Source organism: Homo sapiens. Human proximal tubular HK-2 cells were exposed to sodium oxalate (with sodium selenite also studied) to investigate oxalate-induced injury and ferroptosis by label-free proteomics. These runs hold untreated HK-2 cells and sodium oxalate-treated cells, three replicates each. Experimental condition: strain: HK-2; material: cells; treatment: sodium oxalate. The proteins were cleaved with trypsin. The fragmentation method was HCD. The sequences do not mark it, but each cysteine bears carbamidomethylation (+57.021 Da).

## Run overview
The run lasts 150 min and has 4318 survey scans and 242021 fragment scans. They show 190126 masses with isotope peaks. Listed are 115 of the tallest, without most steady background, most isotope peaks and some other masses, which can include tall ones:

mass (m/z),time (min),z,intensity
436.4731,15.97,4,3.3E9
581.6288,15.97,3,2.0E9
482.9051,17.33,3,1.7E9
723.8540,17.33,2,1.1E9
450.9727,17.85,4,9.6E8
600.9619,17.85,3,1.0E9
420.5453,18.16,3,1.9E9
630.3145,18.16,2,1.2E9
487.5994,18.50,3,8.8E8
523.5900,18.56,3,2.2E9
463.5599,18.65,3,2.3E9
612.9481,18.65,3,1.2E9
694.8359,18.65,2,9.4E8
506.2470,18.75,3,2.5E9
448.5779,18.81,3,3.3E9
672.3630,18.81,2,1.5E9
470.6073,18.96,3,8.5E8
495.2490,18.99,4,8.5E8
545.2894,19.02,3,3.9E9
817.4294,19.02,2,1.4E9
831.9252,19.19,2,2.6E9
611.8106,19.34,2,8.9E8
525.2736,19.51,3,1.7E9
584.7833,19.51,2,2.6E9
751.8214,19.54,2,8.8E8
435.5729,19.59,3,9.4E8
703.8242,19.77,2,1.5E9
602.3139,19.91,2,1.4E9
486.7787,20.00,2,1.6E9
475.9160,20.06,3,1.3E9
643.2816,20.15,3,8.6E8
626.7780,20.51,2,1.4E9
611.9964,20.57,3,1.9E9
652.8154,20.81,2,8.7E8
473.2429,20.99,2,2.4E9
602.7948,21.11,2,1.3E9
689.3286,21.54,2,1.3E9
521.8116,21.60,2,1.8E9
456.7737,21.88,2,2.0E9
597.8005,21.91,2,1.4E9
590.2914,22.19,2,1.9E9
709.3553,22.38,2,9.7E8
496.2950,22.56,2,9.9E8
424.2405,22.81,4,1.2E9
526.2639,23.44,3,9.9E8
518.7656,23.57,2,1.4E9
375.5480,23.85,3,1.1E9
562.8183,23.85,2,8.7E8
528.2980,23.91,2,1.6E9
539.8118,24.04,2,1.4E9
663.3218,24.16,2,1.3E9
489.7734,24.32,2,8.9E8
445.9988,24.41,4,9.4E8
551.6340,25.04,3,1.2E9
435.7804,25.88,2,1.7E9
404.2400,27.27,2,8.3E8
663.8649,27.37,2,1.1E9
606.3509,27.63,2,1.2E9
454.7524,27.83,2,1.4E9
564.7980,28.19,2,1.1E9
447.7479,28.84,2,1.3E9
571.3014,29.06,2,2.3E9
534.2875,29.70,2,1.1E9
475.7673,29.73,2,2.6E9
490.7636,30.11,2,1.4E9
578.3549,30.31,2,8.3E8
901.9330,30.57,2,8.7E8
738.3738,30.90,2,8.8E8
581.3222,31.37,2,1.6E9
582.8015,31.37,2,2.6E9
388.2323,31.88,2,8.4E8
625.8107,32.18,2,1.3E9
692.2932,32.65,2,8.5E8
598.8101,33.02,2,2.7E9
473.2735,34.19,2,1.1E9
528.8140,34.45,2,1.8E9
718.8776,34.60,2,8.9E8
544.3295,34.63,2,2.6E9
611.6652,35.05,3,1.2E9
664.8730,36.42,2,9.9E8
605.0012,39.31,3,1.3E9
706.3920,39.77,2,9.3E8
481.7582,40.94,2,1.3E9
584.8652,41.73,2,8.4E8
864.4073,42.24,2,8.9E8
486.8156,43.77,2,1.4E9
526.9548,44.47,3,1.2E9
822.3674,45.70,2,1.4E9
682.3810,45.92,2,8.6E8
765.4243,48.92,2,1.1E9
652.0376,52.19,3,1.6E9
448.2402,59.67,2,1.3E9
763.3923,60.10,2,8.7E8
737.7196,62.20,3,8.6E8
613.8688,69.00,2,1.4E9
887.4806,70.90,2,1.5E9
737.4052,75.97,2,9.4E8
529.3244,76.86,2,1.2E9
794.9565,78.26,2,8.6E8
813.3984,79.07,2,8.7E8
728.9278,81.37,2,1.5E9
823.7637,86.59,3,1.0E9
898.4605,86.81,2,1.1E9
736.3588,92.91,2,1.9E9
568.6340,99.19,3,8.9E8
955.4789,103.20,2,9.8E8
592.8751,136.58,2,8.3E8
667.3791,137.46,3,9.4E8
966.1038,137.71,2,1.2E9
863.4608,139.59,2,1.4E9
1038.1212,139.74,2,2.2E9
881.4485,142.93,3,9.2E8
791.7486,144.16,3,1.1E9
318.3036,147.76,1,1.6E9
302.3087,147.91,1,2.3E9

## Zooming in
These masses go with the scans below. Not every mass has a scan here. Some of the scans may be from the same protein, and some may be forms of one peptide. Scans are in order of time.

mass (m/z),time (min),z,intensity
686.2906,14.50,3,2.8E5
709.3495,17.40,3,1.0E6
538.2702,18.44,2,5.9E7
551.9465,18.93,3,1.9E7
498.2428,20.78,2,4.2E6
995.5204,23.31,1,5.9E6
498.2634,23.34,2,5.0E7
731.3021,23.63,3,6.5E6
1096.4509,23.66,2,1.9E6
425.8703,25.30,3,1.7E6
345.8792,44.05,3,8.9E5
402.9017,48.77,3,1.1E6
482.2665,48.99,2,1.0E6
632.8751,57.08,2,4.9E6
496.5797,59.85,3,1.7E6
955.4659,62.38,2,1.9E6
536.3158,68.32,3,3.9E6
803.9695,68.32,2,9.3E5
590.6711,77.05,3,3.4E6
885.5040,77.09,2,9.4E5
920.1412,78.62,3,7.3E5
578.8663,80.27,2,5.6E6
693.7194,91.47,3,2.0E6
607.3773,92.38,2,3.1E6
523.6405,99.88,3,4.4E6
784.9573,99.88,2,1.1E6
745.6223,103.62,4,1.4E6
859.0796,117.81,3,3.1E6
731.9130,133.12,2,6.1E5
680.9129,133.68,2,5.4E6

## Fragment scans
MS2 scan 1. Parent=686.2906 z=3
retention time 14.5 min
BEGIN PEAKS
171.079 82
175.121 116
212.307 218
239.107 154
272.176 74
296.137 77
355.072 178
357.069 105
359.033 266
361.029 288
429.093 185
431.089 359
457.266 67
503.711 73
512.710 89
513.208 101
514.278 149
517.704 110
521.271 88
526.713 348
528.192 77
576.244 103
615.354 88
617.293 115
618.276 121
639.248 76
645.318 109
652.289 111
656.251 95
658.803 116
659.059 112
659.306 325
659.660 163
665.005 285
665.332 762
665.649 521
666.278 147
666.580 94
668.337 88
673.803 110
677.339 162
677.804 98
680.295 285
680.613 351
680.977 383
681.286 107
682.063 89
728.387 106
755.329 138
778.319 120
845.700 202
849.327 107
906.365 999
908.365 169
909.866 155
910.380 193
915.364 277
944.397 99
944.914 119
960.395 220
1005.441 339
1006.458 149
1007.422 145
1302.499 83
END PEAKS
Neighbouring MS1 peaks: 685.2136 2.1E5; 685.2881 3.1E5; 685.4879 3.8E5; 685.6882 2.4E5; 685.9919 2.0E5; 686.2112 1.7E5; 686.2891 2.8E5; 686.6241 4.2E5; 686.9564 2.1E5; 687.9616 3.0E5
Ion assignments:
175.121  y1
272.176  y2
618.276  y5
778.319  y6
849.327  y7
906.365  y8
1005.441  y9
1302.499  y11
909.866  y15++
960.395  y16++
528.192  b4
656.251  b5
755.329  b6
915.364  b7
526.713  b8++
576.244  b9++
517.704  b8-H2O++
680.295  prec-H2O+++
680.613  prec-NH3+++
Putative IDs:
* HTCEQVCHVGACGECPR	99%
Source protein: NF-X1-type zinc finger protein NFXL1 (NFXL1, Q6ZNB6)

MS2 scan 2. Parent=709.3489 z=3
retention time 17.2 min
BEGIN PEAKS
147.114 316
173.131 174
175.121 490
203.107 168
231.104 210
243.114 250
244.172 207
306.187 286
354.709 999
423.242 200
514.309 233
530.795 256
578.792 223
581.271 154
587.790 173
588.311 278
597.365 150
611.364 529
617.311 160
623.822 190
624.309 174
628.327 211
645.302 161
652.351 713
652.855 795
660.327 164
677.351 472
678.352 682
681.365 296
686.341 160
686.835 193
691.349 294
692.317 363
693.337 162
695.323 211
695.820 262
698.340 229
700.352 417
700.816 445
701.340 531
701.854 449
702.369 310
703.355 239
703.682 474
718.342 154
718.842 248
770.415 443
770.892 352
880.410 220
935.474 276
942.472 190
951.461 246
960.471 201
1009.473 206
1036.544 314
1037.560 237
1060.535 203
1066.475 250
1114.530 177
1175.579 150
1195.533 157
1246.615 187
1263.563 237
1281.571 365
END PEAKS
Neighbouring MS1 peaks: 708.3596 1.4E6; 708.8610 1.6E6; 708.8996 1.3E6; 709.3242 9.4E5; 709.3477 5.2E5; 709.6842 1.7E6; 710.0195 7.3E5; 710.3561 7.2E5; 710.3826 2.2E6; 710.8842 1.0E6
Ion assignments:
175.121  y1
514.309  y4
611.364  y5
306.187  y5++
354.709  y6++
423.242  y7++
1060.535  y10
530.795  y10++
1175.579  y11
588.311  y11++
1246.615  y12
623.822  y12++
701.854  y14++
942.472  y18++
243.114  b2
880.410  b8
1066.475  b10
1281.571  b13
693.337  y14-NH3++
1263.563  b13-H2O
700.816  b14-H2O++
703.355  prec-H2O+++
703.682  prec-NH3+++
Putative IDs:
* NQDTQHGVAN(deam)GASHPPPLER	90%
Source protein: Protein furry homolog-like (FRYL, O94915)

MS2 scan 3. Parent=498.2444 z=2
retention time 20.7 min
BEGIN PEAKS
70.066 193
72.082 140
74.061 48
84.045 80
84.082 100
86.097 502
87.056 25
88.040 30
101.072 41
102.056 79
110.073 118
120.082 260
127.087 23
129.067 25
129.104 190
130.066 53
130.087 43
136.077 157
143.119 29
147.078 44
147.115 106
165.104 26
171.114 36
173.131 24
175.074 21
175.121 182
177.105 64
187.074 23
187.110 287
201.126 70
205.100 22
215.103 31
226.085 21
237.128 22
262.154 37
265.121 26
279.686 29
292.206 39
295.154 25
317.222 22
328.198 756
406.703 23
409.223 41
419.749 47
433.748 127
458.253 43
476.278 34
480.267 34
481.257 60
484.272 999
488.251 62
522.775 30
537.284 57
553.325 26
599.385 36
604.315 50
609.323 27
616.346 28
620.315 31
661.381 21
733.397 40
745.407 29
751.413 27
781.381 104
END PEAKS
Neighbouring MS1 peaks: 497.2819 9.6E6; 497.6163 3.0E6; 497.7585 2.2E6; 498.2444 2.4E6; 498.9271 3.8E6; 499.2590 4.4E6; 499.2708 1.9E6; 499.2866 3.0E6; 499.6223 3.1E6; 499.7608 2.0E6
Ion assignments:
147.115  y1
317.222  y3
609.323  y5
781.381  y7
215.103  b2
129.104  y1-H2O
130.087  y1-NH3
88.040  a1
187.110  a2
72.082  imm V
84.045  imm E-H2O
84.082  imm K-NH3
86.097  imm L/I
102.056  imm E
136.077  imm Y
Putative IDs:
* DVGDYEGIK	35%
Source protein: Regulator of microtubule dynamics protein 1 (RMDN1, Q96DB5), if the peptide is right

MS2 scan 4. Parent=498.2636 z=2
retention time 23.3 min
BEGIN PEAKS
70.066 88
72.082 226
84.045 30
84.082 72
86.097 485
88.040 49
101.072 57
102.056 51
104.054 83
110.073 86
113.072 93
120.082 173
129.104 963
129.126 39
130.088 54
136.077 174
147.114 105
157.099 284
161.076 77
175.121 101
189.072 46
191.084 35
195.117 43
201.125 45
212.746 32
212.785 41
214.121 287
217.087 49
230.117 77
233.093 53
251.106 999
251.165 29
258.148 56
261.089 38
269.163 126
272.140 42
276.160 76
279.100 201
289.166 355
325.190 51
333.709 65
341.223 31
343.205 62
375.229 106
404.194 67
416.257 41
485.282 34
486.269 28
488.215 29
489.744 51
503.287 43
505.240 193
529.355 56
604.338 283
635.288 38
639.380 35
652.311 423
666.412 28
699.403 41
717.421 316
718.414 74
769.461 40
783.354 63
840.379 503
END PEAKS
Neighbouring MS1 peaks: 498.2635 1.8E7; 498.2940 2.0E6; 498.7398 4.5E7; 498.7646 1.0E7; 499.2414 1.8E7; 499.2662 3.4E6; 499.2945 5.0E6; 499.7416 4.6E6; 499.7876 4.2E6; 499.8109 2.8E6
Ion assignments:
147.114  y1
276.160  y2
375.229  y3
503.287  y4
604.338  y5
717.421  y6
279.100  b2
129.104  y1-H2O
130.088  y1-NH3
258.148  y2-H2O
485.282  y4-H2O
699.403  y6-H2O
261.089  b2-H2O
88.040  a1
251.106  a2
489.744  prec-NH3++
72.082  imm V
84.045  imm E-H2O
84.082  imm K-NH3
86.097  imm L/I
101.072  imm Q
102.056  imm E
136.077  imm Y
Putative IDs:
* DYLTQVEK	99%
Source protein: Calcyclin-binding protein (CACYBP, Q9HB71)

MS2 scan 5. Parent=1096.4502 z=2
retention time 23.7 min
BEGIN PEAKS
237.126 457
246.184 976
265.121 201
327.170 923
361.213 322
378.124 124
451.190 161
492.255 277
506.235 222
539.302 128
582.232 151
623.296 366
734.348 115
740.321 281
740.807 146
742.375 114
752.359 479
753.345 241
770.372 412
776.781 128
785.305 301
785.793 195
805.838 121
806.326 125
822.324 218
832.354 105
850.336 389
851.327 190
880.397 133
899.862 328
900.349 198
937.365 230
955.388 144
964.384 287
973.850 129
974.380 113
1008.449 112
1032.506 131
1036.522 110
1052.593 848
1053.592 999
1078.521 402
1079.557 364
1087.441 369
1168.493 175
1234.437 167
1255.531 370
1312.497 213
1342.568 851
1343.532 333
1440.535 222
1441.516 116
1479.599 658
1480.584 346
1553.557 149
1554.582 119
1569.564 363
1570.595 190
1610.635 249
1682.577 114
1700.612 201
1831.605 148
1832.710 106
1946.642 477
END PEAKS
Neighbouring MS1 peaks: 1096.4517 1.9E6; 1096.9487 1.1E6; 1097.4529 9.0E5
Ion assignments:
246.184  y2
361.213  y3
492.255  y4
623.296  y5
880.397  y7
1008.449  y8
1168.493  y9
1255.531  y10
1342.568  y11
1479.599  y12
740.321  y12++
1610.635  y13
805.838  y13++
899.862  y15++
964.384  y16++
265.121  b2
451.190  b4
582.232  b5
850.336  b7
937.365  b8
1312.497  b11
1440.535  b12
1569.564  b13
785.305  b13++
1700.612  b14
973.850  b16++
955.388  y16-H2O++
776.781  b13-NH3++
1682.577  b14-H2O
237.126  a2
1087.441  prec-H2O++
Putative IDs:
* TYEGMMHSSCQQEMMDVK	99%
Source protein: Acyl-protein thioesterase 1 (LYPLA1, O75608)

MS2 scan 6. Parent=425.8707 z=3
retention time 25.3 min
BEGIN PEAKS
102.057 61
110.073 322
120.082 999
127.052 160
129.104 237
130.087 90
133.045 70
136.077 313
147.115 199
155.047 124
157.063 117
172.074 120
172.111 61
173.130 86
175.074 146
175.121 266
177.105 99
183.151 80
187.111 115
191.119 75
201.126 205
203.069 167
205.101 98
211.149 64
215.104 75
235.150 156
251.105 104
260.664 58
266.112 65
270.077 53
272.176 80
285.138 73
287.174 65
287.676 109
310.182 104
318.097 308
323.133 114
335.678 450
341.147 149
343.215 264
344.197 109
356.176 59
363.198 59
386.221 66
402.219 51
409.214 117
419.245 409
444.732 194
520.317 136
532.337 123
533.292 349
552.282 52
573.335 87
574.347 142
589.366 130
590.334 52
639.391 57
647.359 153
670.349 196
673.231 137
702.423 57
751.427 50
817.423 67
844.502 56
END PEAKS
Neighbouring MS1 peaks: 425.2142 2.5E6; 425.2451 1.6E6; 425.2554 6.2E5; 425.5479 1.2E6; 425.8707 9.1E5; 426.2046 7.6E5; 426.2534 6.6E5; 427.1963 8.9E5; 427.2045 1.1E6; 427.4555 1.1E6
Ion assignments: none
Putative IDs: unidentified

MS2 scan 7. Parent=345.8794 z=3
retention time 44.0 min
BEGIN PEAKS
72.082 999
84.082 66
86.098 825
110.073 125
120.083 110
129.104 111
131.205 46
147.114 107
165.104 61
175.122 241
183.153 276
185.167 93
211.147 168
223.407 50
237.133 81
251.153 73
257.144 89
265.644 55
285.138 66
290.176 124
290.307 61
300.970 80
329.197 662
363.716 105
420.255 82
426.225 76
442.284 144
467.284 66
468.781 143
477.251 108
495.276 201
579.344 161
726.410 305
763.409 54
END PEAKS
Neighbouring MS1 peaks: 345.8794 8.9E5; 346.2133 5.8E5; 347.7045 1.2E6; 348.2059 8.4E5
Ion assignments:
175.122  y1
329.197  y3
165.104  y3++
442.284  y4
579.344  y5
290.176  y5++
726.410  y6
363.716  y6++
420.255  y7++
468.781  y8++
183.153  internal PI-CO
211.147  internal PI
251.153  internal HI
257.144  internal FH-CO
285.138  internal FH
495.276  internal PIFH
72.082  imm V
86.098  imm L/I
110.073  imm H
120.083  imm F
Putative IDs:
* VPIFHIPGR	99%
Source protein: Pre-mRNA-splicing factor ATP-dependent RNA helicase PRP16 (DHX38, Q92620)

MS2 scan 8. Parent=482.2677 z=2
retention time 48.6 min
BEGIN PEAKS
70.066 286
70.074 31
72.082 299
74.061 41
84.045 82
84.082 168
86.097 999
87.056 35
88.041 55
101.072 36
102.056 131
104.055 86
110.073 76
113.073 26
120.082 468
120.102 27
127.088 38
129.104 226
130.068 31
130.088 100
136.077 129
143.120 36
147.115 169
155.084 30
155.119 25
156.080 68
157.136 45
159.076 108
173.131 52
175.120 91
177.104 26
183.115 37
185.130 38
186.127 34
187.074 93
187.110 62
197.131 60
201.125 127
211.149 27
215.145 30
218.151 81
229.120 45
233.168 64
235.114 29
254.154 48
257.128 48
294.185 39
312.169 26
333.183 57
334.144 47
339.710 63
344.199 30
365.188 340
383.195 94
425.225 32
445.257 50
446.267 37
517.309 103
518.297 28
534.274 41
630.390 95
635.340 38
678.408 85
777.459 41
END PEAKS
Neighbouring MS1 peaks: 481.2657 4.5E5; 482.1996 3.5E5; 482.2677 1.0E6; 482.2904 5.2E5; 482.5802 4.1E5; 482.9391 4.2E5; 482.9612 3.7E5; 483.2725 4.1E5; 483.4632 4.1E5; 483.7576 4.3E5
Ion assignments:
147.115  y1
218.151  y2
333.183  y3
446.267  y4
517.309  y5
630.390  y6
777.459  y7
187.074  b2
334.144  b3
129.104  y1-H2O
130.088  y1-NH3
201.125  y2-NH3
88.041  a1
159.076  a2
157.136  internal LA-CO
185.130  internal LA
229.120  internal ID
84.082  imm K-NH3
86.097  imm L/I
120.082  imm F
Putative IDs:
* DAFLAIDAK	99%
Source protein: Protein phosphatase 1G (PPM1G, O15355)

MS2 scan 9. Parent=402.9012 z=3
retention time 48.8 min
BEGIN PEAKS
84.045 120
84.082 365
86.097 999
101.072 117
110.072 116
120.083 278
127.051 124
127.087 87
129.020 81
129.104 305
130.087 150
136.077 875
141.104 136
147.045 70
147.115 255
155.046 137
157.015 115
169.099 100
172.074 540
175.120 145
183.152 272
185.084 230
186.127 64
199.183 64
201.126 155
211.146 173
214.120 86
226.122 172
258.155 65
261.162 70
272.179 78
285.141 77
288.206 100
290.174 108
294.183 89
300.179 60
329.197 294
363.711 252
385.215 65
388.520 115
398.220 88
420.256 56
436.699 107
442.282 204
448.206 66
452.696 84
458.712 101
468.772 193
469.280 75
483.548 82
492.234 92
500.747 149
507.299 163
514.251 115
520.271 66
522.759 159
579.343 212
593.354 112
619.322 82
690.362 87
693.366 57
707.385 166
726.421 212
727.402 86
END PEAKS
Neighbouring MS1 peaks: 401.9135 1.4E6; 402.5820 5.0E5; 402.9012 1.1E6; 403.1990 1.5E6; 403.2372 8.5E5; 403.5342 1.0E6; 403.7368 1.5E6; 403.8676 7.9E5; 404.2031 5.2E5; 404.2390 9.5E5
Against scan 7, this peptide measures about 171.07 Da heavier. The peaks in common include that scan's y1, y3, y4, y5, y5++, y6, y6++ and y7++.
Ion assignments:
175.120  y1
329.197  y3
442.282  y4
579.343  y5
290.174  y5++
726.421  y6
363.711  y6++
420.256  y7++
172.074  b2
155.046  b2-NH3
398.220  internal IFH
86.097  imm L/I
110.072  imm H
120.083  imm F
Putative IDs:
* GNVPIFHIPGR	99%
Source protein: Pre-mRNA-splicing factor ATP-dependent RNA helicase PRP16 (DHX38, Q92620)

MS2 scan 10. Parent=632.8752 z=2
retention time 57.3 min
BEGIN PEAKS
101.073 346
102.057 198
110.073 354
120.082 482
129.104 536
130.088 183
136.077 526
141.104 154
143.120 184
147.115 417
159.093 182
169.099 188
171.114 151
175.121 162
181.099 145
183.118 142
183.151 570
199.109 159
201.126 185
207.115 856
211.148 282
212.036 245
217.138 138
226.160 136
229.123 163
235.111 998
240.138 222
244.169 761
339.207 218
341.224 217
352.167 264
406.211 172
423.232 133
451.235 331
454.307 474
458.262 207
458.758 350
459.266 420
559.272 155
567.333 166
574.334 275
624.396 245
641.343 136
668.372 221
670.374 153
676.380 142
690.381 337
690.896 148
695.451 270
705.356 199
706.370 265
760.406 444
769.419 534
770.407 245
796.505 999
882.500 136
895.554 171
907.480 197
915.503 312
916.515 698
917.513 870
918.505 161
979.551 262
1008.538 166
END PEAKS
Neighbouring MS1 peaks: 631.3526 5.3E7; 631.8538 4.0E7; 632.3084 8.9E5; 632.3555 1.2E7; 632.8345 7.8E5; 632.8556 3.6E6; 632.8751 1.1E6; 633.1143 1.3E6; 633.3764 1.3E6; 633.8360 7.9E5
Ion assignments:
147.115  y1
244.169  y2
454.307  y4
695.451  y7
796.505  y8
895.554  y9
641.343  b8
129.104  y1-H2O
130.088  y1-NH3
567.333  y12-NH3++
352.167  b5-H2O
451.235  b6-H2O
339.207  internal AGLP
Putative IDs:
* GGGPTVTAGLPLPK	99%
Source protein: C-1-tetrahydrofolate synthase, cytoplasmic (MTHFD1, P11586)

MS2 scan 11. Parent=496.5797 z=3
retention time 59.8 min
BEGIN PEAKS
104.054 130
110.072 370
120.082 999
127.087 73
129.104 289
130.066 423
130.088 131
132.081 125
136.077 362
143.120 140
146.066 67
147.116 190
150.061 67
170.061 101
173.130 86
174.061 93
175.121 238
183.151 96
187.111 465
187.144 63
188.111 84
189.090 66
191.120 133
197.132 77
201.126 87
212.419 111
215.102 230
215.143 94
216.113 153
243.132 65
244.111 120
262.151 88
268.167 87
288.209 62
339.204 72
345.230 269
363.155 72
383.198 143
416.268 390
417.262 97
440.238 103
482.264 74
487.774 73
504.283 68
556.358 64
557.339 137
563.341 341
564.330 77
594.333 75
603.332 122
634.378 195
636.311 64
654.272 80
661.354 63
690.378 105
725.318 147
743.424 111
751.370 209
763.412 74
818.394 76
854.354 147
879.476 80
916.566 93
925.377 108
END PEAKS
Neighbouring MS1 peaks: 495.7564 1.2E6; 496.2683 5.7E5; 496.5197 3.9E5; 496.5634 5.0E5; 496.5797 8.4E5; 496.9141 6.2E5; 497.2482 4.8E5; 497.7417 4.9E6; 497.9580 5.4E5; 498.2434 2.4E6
Ion assignments:
175.121  y1
288.209  y2
345.230  y3
416.268  y4
563.341  y5
634.378  y6
763.412  y7
636.311  y12++
654.272  b6
725.318  b7
363.155  b7++
854.354  b8
925.377  b9
189.090  a2
110.072  imm H
120.082  imm F
Putative IDs:
* DTGHGWAEAFAGIR	99%
Source protein: Acyl-protein thioesterase 1 (LYPLA1, O75608)

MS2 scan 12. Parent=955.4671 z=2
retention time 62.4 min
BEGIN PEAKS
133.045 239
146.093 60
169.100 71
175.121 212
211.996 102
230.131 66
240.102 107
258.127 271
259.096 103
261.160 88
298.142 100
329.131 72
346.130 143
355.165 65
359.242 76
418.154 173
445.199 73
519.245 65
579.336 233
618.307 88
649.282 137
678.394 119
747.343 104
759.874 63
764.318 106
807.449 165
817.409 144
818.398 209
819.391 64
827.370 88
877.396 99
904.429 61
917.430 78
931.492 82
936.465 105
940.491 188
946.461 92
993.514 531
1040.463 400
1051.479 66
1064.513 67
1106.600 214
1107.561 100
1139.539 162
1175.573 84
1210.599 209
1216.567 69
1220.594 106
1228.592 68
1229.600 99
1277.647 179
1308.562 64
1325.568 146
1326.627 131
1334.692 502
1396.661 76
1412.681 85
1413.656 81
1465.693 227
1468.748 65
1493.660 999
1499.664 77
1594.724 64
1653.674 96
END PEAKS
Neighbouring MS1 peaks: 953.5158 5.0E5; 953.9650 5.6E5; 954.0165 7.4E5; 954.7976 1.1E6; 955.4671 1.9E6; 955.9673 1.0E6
Ion assignments:
175.121  y1
359.242  y3
579.336  y5
678.394  y6
807.449  y7
936.465  y8
993.514  y9
1106.600  y10
1277.647  y12
1334.692  y13
1465.693  y14
1594.724  y15
445.199  b4
917.430  b9
169.100  b2-H2O
298.142  b3-H2O
946.461  prec-H2O++
346.130  internal SEE
Putative IDs:
* VSEEMGGNLGEEVGYAIR	99%
Source protein: Pre-mRNA-splicing factor ATP-dependent RNA helicase PRP16 (DHX38, Q92620)

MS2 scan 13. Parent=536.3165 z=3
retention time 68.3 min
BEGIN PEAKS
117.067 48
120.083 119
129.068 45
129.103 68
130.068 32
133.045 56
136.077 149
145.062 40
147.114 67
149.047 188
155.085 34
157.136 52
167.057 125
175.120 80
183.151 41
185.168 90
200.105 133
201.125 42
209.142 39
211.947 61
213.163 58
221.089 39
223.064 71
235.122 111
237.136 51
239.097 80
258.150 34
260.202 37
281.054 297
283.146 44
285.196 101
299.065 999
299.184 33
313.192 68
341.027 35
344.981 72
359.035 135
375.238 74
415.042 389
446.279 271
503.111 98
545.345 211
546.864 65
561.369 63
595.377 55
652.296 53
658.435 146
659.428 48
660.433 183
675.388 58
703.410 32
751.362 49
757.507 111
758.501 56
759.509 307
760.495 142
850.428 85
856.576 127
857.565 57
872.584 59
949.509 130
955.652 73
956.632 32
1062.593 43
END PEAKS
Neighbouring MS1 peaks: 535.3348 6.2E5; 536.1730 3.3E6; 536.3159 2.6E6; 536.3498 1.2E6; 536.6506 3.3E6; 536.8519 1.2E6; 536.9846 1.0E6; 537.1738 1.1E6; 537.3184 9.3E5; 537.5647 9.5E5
Ion assignments:
175.120  y1
375.238  y3
446.279  y4
545.345  y5
658.435  y6
757.507  y7
856.576  y8
955.652  y9
546.864  y10++
595.377  y11++
675.388  y12++
145.062  b2
258.150  b3
652.296  b6
751.362  b7
850.428  b8
949.509  b9
1062.593  b10
117.067  a2
133.045  imm C(cam)
Putative IDs:
* SGLCPHVVVLVATVR	99%
Source protein: C-1-tetrahydrofolate synthase, cytoplasmic (MTHFD1, P11586)

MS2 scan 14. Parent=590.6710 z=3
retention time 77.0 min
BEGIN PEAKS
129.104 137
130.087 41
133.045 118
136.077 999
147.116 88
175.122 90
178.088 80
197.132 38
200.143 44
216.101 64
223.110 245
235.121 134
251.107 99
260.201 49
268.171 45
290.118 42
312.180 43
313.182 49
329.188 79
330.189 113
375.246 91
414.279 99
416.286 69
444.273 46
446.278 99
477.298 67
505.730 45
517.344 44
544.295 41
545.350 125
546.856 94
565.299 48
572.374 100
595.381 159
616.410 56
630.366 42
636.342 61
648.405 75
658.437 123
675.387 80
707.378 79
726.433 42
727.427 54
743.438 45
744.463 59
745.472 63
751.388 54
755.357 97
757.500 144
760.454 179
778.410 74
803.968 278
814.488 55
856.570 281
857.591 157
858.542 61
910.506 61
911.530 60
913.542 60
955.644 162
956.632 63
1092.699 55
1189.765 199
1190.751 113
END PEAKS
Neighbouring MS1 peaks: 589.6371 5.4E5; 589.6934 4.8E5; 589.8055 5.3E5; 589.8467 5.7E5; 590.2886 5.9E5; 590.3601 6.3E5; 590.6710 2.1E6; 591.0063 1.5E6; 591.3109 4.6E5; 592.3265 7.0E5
Against scan 13, this peptide measures about 163.06 Da heavier. Shared peaks include that scan's y5, y6, y7, y8, y9, y10++, y11++ and y12++.
Ion assignments:
175.122  y1
375.246  y3
446.278  y4
545.350  y5
658.437  y6
757.500  y7
856.570  y8
955.644  y9
1092.699  y10
546.856  y10++
1189.765  y11
595.381  y11++
675.387  y12++
760.454  y14++
803.968  y15++
251.107  b2
290.118  b3-H2O
223.110  a2
235.121  internal PH
133.045  imm C(cam)
136.077  imm Y
Putative IDs:
* YSGLCPHVVVLVATVR	99%
Source protein: C-1-tetrahydrofolate synthase, cytoplasmic (MTHFD1, P11586)

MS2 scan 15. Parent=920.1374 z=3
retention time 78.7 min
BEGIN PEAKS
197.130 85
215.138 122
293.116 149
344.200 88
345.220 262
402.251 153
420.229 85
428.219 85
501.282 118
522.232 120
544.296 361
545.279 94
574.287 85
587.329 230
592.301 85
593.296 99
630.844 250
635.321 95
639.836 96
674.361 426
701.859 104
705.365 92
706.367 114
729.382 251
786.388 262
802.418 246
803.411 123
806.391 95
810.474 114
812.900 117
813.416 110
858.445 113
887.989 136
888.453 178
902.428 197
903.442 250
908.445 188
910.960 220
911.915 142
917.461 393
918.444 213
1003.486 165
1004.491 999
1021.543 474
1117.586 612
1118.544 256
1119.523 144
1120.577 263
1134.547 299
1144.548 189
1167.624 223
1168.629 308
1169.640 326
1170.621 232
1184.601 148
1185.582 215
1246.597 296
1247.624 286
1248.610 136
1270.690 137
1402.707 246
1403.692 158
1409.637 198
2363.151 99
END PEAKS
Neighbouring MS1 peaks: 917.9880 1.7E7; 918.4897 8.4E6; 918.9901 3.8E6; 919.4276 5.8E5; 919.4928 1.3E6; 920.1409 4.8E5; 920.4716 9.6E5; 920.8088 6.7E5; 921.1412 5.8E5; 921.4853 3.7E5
Ion assignments:
345.220  y3
402.251  y4
587.329  y7
674.361  y8
802.418  y9
917.461  y10
1004.491  y11
1246.597  y13
908.445  b7
1021.543  b8
1120.577  b9
639.836  b11++
1185.582  y23-NH3++
630.844  b11-H2O++
812.900  b14-NH3++
1134.547  b21-H2O++
Putative IDs:
* EEIHK(carb)DLLVTGAYEISDQSGGAGGLR	30%
* (carb)-EEIHKDLLVTGAYEISDQSGGAGGLR	5%
The doubt is over which residue is modified.
Source protein: Transmembrane emp24 domain-containing protein 10 (TMED10, P49755), if the peptide is right

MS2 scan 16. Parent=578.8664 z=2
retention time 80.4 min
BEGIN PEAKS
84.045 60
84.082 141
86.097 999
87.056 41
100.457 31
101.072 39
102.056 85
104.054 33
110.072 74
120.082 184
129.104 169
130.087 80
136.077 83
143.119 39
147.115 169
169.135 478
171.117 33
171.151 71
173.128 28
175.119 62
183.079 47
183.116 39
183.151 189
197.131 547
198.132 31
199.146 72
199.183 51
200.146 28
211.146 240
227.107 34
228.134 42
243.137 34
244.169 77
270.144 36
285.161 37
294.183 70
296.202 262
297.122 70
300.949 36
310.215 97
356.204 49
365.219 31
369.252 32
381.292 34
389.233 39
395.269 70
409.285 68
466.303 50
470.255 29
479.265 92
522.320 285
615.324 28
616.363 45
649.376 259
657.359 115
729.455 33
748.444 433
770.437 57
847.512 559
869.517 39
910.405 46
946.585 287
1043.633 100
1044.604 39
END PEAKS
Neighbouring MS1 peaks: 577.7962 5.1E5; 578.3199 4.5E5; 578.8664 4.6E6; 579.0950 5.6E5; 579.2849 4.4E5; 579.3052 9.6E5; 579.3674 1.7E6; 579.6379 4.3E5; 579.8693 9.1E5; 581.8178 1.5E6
Ion assignments:
147.115  y1
294.183  y2
365.219  y3
479.265  y4
649.376  y6
748.444  y7
847.512  y8
946.585  y9
1043.633  y10
522.320  y10++
211.146  b2
310.215  b3
409.285  b4
129.104  y1-H2O
130.087  y1-NH3
183.151  a2
381.292  a4
169.135  internal PV-CO
171.151  internal VV-CO
197.131  internal PV
199.146  internal VV
296.202  internal PVV
369.252  internal VVVA
395.269  internal PVVV
84.082  imm K-NH3
86.097  imm L/I
87.056  imm N
120.082  imm F
198.132  internal PV M+1
Putative IDs:
* IPVVVAVNAFK	99%
Source protein: C-1-tetrahydrofolate synthase, cytoplasmic (MTHFD1, P11586)

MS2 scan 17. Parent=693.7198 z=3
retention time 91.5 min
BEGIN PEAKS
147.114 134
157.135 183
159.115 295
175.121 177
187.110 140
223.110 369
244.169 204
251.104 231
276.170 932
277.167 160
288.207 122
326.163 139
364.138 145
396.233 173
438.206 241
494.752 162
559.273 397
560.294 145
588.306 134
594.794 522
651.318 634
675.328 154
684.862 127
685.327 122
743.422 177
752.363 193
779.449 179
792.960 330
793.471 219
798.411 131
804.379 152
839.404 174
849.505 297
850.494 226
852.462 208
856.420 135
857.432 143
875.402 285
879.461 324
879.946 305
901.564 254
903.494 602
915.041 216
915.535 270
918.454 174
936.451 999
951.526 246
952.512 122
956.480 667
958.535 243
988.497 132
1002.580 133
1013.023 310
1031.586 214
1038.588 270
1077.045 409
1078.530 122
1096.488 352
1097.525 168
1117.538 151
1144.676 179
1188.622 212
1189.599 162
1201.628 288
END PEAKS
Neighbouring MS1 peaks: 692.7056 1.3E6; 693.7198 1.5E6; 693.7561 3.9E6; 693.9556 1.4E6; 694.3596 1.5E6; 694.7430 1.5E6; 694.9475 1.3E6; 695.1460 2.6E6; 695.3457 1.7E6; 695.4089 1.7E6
Ion assignments:
147.114  y1
903.494  y9
1031.586  y10
1144.676  y11
743.422  y14++
792.960  y15++
849.505  y16++
915.041  y17++
958.535  y18++
251.104  b2
588.306  y6-H2O
675.328  y7-H2O
364.138  b3-H2O
804.379  b7-H2O
918.454  b8-NH3
223.110  a2
915.535  y17++ M+1
Putative IDs:
* YSMIVNNLLKPISVEGSSK	99%
Source protein: Calcyclin-binding protein (CACYBP, Q9HB71)

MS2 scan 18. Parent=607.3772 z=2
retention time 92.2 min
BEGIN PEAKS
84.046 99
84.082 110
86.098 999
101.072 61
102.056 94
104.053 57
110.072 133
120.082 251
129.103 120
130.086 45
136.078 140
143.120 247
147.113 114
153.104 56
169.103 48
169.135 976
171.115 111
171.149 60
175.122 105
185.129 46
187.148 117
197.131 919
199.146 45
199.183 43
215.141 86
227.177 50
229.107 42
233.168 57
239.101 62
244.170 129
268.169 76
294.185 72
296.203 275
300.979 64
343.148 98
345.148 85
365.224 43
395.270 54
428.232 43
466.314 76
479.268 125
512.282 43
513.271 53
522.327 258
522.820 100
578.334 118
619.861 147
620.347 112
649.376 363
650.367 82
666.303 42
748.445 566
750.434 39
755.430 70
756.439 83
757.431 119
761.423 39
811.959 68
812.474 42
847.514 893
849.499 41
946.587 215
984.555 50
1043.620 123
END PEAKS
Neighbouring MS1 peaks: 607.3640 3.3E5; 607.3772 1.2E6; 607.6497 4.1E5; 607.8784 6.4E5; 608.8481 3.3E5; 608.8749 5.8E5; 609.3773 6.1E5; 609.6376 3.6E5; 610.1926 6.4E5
Against scan 16, the neutral mass is about 57.02 Da heavier. Recurring here: that scan's y2, y3, y4, y6, y7, y8, y9 and y10++. Shifted by that mass: that scan's b2 to 268.169 (b3 here).
Ion assignments:
147.113  y1
294.185  y2
365.224  y3
479.268  y4
578.334  y5
649.376  y6
748.445  y7
847.514  y8
946.587  y9
522.327  y10++
171.115  b2
268.169  b3
129.103  y1-H2O
130.086  y1-NH3
153.104  b2-H2O
143.120  a2
169.135  internal PV-CO
171.149  internal VV-CO
197.131  internal PV
199.146  internal VV
296.203  internal PVV
395.270  internal PVVV
84.082  imm K-NH3
86.098  imm L/I
120.082  imm F
Putative IDs:
* GIPVVVAVNAFK	99%
Source protein: C-1-tetrahydrofolate synthase, cytoplasmic (MTHFD1, P11586)

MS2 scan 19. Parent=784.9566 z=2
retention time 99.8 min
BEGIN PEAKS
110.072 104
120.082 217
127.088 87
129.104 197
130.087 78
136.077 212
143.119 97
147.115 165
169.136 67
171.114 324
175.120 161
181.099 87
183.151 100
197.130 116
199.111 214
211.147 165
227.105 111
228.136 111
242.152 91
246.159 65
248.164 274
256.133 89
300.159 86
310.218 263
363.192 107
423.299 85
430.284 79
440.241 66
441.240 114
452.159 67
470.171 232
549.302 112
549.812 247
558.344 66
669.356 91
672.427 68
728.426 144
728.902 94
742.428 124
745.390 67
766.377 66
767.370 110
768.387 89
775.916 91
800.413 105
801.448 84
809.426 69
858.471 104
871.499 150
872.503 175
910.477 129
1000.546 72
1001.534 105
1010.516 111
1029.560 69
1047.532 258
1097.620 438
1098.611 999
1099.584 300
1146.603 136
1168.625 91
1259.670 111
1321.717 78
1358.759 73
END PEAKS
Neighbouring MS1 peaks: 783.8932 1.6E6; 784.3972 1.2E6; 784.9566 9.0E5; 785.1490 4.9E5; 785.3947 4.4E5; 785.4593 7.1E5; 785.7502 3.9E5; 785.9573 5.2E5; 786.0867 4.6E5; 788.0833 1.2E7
Ion assignments:
147.115  y1
248.164  y2
363.192  y3
809.426  y6
910.477  y7
1047.532  y8
1146.603  y9
1259.670  y10
1358.759  y11
211.147  b2
310.218  b3
423.299  b4
1321.717  b11
129.104  y1-H2O
130.087  y1-NH3
183.151  a2
110.072  imm H
120.082  imm F
Putative IDs:
* LPVLVHTFWIDTK	99%
Source protein: Metaxin-1 (MTX1, Q13505)

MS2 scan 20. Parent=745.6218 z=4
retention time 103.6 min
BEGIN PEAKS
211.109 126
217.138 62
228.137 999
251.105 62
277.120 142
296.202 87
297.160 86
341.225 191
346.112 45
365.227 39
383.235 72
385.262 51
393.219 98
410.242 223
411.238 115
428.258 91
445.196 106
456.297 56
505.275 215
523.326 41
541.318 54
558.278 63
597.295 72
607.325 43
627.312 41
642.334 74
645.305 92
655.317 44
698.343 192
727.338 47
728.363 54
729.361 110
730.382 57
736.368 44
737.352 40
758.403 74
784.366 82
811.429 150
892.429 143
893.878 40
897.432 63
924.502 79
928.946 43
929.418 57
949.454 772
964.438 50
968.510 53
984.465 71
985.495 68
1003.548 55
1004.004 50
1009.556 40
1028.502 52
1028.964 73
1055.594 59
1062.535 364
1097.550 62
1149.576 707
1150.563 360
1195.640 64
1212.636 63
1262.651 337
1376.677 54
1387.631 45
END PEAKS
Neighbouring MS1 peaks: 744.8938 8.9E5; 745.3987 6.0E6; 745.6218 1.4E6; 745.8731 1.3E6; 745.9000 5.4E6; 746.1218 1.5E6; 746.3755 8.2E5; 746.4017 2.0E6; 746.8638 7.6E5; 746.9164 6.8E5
Ion assignments:
597.295  y5
698.343  y6
811.429  y7
924.502  y8
964.438  b17++
251.105  a2
Putative IDs:
* DYPAHTEEDKQIQTEAAQLLTSFSEK	60%
Source protein: Regulator of microtubule dynamics protein 1 (RMDN1, Q96DB5), if the peptide is right

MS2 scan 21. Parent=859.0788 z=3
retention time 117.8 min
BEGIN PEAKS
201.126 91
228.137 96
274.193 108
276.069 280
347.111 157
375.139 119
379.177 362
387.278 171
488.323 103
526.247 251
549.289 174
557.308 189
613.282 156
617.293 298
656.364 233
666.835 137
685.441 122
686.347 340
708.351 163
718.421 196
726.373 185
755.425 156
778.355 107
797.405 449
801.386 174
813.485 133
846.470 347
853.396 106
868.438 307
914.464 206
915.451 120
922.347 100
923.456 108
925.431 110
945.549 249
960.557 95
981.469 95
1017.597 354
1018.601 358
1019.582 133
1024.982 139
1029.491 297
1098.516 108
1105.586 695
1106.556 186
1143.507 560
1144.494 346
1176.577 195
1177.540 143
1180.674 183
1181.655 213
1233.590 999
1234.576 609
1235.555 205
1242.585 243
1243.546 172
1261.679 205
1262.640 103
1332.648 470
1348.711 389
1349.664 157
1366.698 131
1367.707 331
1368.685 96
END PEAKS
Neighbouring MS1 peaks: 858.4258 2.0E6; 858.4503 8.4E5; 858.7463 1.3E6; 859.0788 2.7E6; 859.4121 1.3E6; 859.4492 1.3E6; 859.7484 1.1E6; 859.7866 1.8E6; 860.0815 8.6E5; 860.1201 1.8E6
Ion assignments: none
Putative IDs: not identified

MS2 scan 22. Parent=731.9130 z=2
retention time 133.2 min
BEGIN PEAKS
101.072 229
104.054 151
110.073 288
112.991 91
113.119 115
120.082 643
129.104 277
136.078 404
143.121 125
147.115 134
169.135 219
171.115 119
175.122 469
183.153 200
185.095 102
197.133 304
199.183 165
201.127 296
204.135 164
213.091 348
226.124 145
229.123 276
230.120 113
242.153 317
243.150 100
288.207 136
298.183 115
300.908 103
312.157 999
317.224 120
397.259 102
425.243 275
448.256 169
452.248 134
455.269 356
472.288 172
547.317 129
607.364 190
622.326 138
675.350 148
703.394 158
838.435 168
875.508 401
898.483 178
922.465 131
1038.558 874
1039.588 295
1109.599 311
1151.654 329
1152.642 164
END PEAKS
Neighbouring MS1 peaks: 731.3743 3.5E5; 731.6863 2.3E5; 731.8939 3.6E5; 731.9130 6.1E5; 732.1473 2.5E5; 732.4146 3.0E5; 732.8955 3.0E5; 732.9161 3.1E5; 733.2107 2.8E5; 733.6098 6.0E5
Ion assignments:
147.115  y1
204.135  y2
317.224  y3
448.256  y4
547.317  y5
875.508  y8
1038.558  y9
1151.654  y10
213.091  b2
312.157  b3
425.243  b4
675.350  b6
129.104  y1-H2O
898.483  b8-H2O
185.095  a2
101.072  imm Q
104.054  imm M
136.078  imm Y
Putative IDs:
* DPVIYSLQVMLGK	99%
Source protein: Fibronectin type-III domain-containing protein 3A (FNDC3A, Q9Y2H6)

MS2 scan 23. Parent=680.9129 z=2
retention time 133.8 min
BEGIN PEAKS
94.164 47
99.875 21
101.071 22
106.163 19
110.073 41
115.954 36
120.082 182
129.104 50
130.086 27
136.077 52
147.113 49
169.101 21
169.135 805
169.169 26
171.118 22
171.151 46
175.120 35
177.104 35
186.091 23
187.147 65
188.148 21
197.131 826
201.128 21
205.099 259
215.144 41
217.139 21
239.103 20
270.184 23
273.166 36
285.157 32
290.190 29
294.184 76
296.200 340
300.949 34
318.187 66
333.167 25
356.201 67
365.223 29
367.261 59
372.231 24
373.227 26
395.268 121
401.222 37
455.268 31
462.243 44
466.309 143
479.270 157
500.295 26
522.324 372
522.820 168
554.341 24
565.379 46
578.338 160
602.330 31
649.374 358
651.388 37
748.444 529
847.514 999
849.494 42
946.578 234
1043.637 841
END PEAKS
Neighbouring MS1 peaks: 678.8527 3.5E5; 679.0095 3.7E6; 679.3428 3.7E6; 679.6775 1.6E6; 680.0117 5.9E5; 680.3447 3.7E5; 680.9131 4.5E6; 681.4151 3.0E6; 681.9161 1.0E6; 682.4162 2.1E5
Relative to scan 18, the neutral mass is about 147.07 Da heavier. Shared peaks include that scan's y3, y4, y5, y6, y7, y8, y9 and y10++. Shifted by that mass: scan 18's b2 to 318.187 (b3 here).
Ion assignments:
147.113  y1
294.184  y2
365.223  y3
479.270  y4
578.338  y5
649.374  y6
748.444  y7
847.514  y8
946.578  y9
1043.637  y10
522.324  y10++
205.099  b2
318.187  b3
129.104  y1-H2O
130.086  y1-NH3
462.243  y4-NH3
177.104  a2
290.190  a3
169.135  internal PV-CO
186.091  internal NA
197.131  internal PV
270.184  internal VVA
285.157  internal AVN
296.200  internal PVV
395.268  internal PVVV
466.309  internal PVVVA
565.379  internal PVVVAV
120.082  imm F
Putative IDs:
* FGIPVVVAVNAFK	99%
Source protein: C-1-tetrahydrofolate synthase, cytoplasmic (MTHFD1, P11586)

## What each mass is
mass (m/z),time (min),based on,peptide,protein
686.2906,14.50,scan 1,HTCEQVCHVGACGECPR,NFXL1
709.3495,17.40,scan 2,NQDTQHGVAN(deam)GASHPPPLER,FRYL
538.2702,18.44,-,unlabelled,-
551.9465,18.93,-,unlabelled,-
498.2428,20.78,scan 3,DVGDYEGIK (only a guess),"RMDN1, if the peptide is right"
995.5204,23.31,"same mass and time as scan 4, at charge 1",DYLTQVEK,CACYBP
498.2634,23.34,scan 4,DYLTQVEK,CACYBP
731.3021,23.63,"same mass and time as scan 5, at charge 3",TYEGMMHSSCQQEMMDVK,LYPLA1
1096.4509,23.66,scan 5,TYEGMMHSSCQQEMMDVK,LYPLA1
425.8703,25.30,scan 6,unlabelled,-
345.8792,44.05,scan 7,VPIFHIPGR,DHX38
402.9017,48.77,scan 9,GNVPIFHIPGR,DHX38
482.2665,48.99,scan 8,DAFLAIDAK,PPM1G
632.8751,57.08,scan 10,GGGPTVTAGLPLPK,MTHFD1
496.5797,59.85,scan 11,DTGHGWAEAFAGIR,LYPLA1
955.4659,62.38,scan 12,VSEEMGGNLGEEVGYAIR,DHX38
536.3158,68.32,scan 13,SGLCPHVVVLVATVR,MTHFD1
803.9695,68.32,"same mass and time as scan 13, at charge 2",SGLCPHVVVLVATVR,MTHFD1
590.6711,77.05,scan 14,YSGLCPHVVVLVATVR,MTHFD1
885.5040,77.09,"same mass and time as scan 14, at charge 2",YSGLCPHVVVLVATVR,MTHFD1
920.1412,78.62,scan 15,EEIHK(carb)DLLVTGAYEISDQSGGAGGLR (only a guess),"TMED10, if the peptide is right"
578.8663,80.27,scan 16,IPVVVAVNAFK,MTHFD1
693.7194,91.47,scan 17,YSMIVNNLLKPISVEGSSK,CACYBP
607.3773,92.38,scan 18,GIPVVVAVNAFK,MTHFD1
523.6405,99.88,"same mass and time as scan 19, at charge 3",LPVLVHTFWIDTK,MTX1
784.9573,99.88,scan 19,LPVLVHTFWIDTK,MTX1
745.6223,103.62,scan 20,DYPAHTEEDKQIQTEAAQLLTSFSEK (uncertain),"RMDN1, if the peptide is right"
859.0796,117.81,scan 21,unlabelled,-
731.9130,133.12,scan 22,DPVIYSLQVMLGK,FNDC3A
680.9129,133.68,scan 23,FGIPVVVAVNAFK,MTHFD1

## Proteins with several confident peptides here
- Scans 4 and 17: 2 peptides of Calcyclin-binding protein (CACYBP, Q9HB71). These scans cover residues 125-143 and 164-171 of its 228 residues.
- Scans 5 and 11: 2 peptides of Acyl-protein thioesterase 1 (LYPLA1, O75608). These scans cover residues 32-45 and 202-219 of its 230 residues.
- Scans 7, 9 and 12: 3 peptides of Pre-mRNA-splicing factor ATP-dependent RNA helicase PRP16 (DHX38, Q92620). These scans cover residues 597-614 and 697-707 of its 1227 residues.
- Scans 10, 13, 14, 16, 18 and 23: 6 peptides of C-1-tetrahydrofolate synthase, cytoplasmic (MTHFD1, P11586). These scans cover residues 687-702, 708-721 and 748-760 of its 935 residues.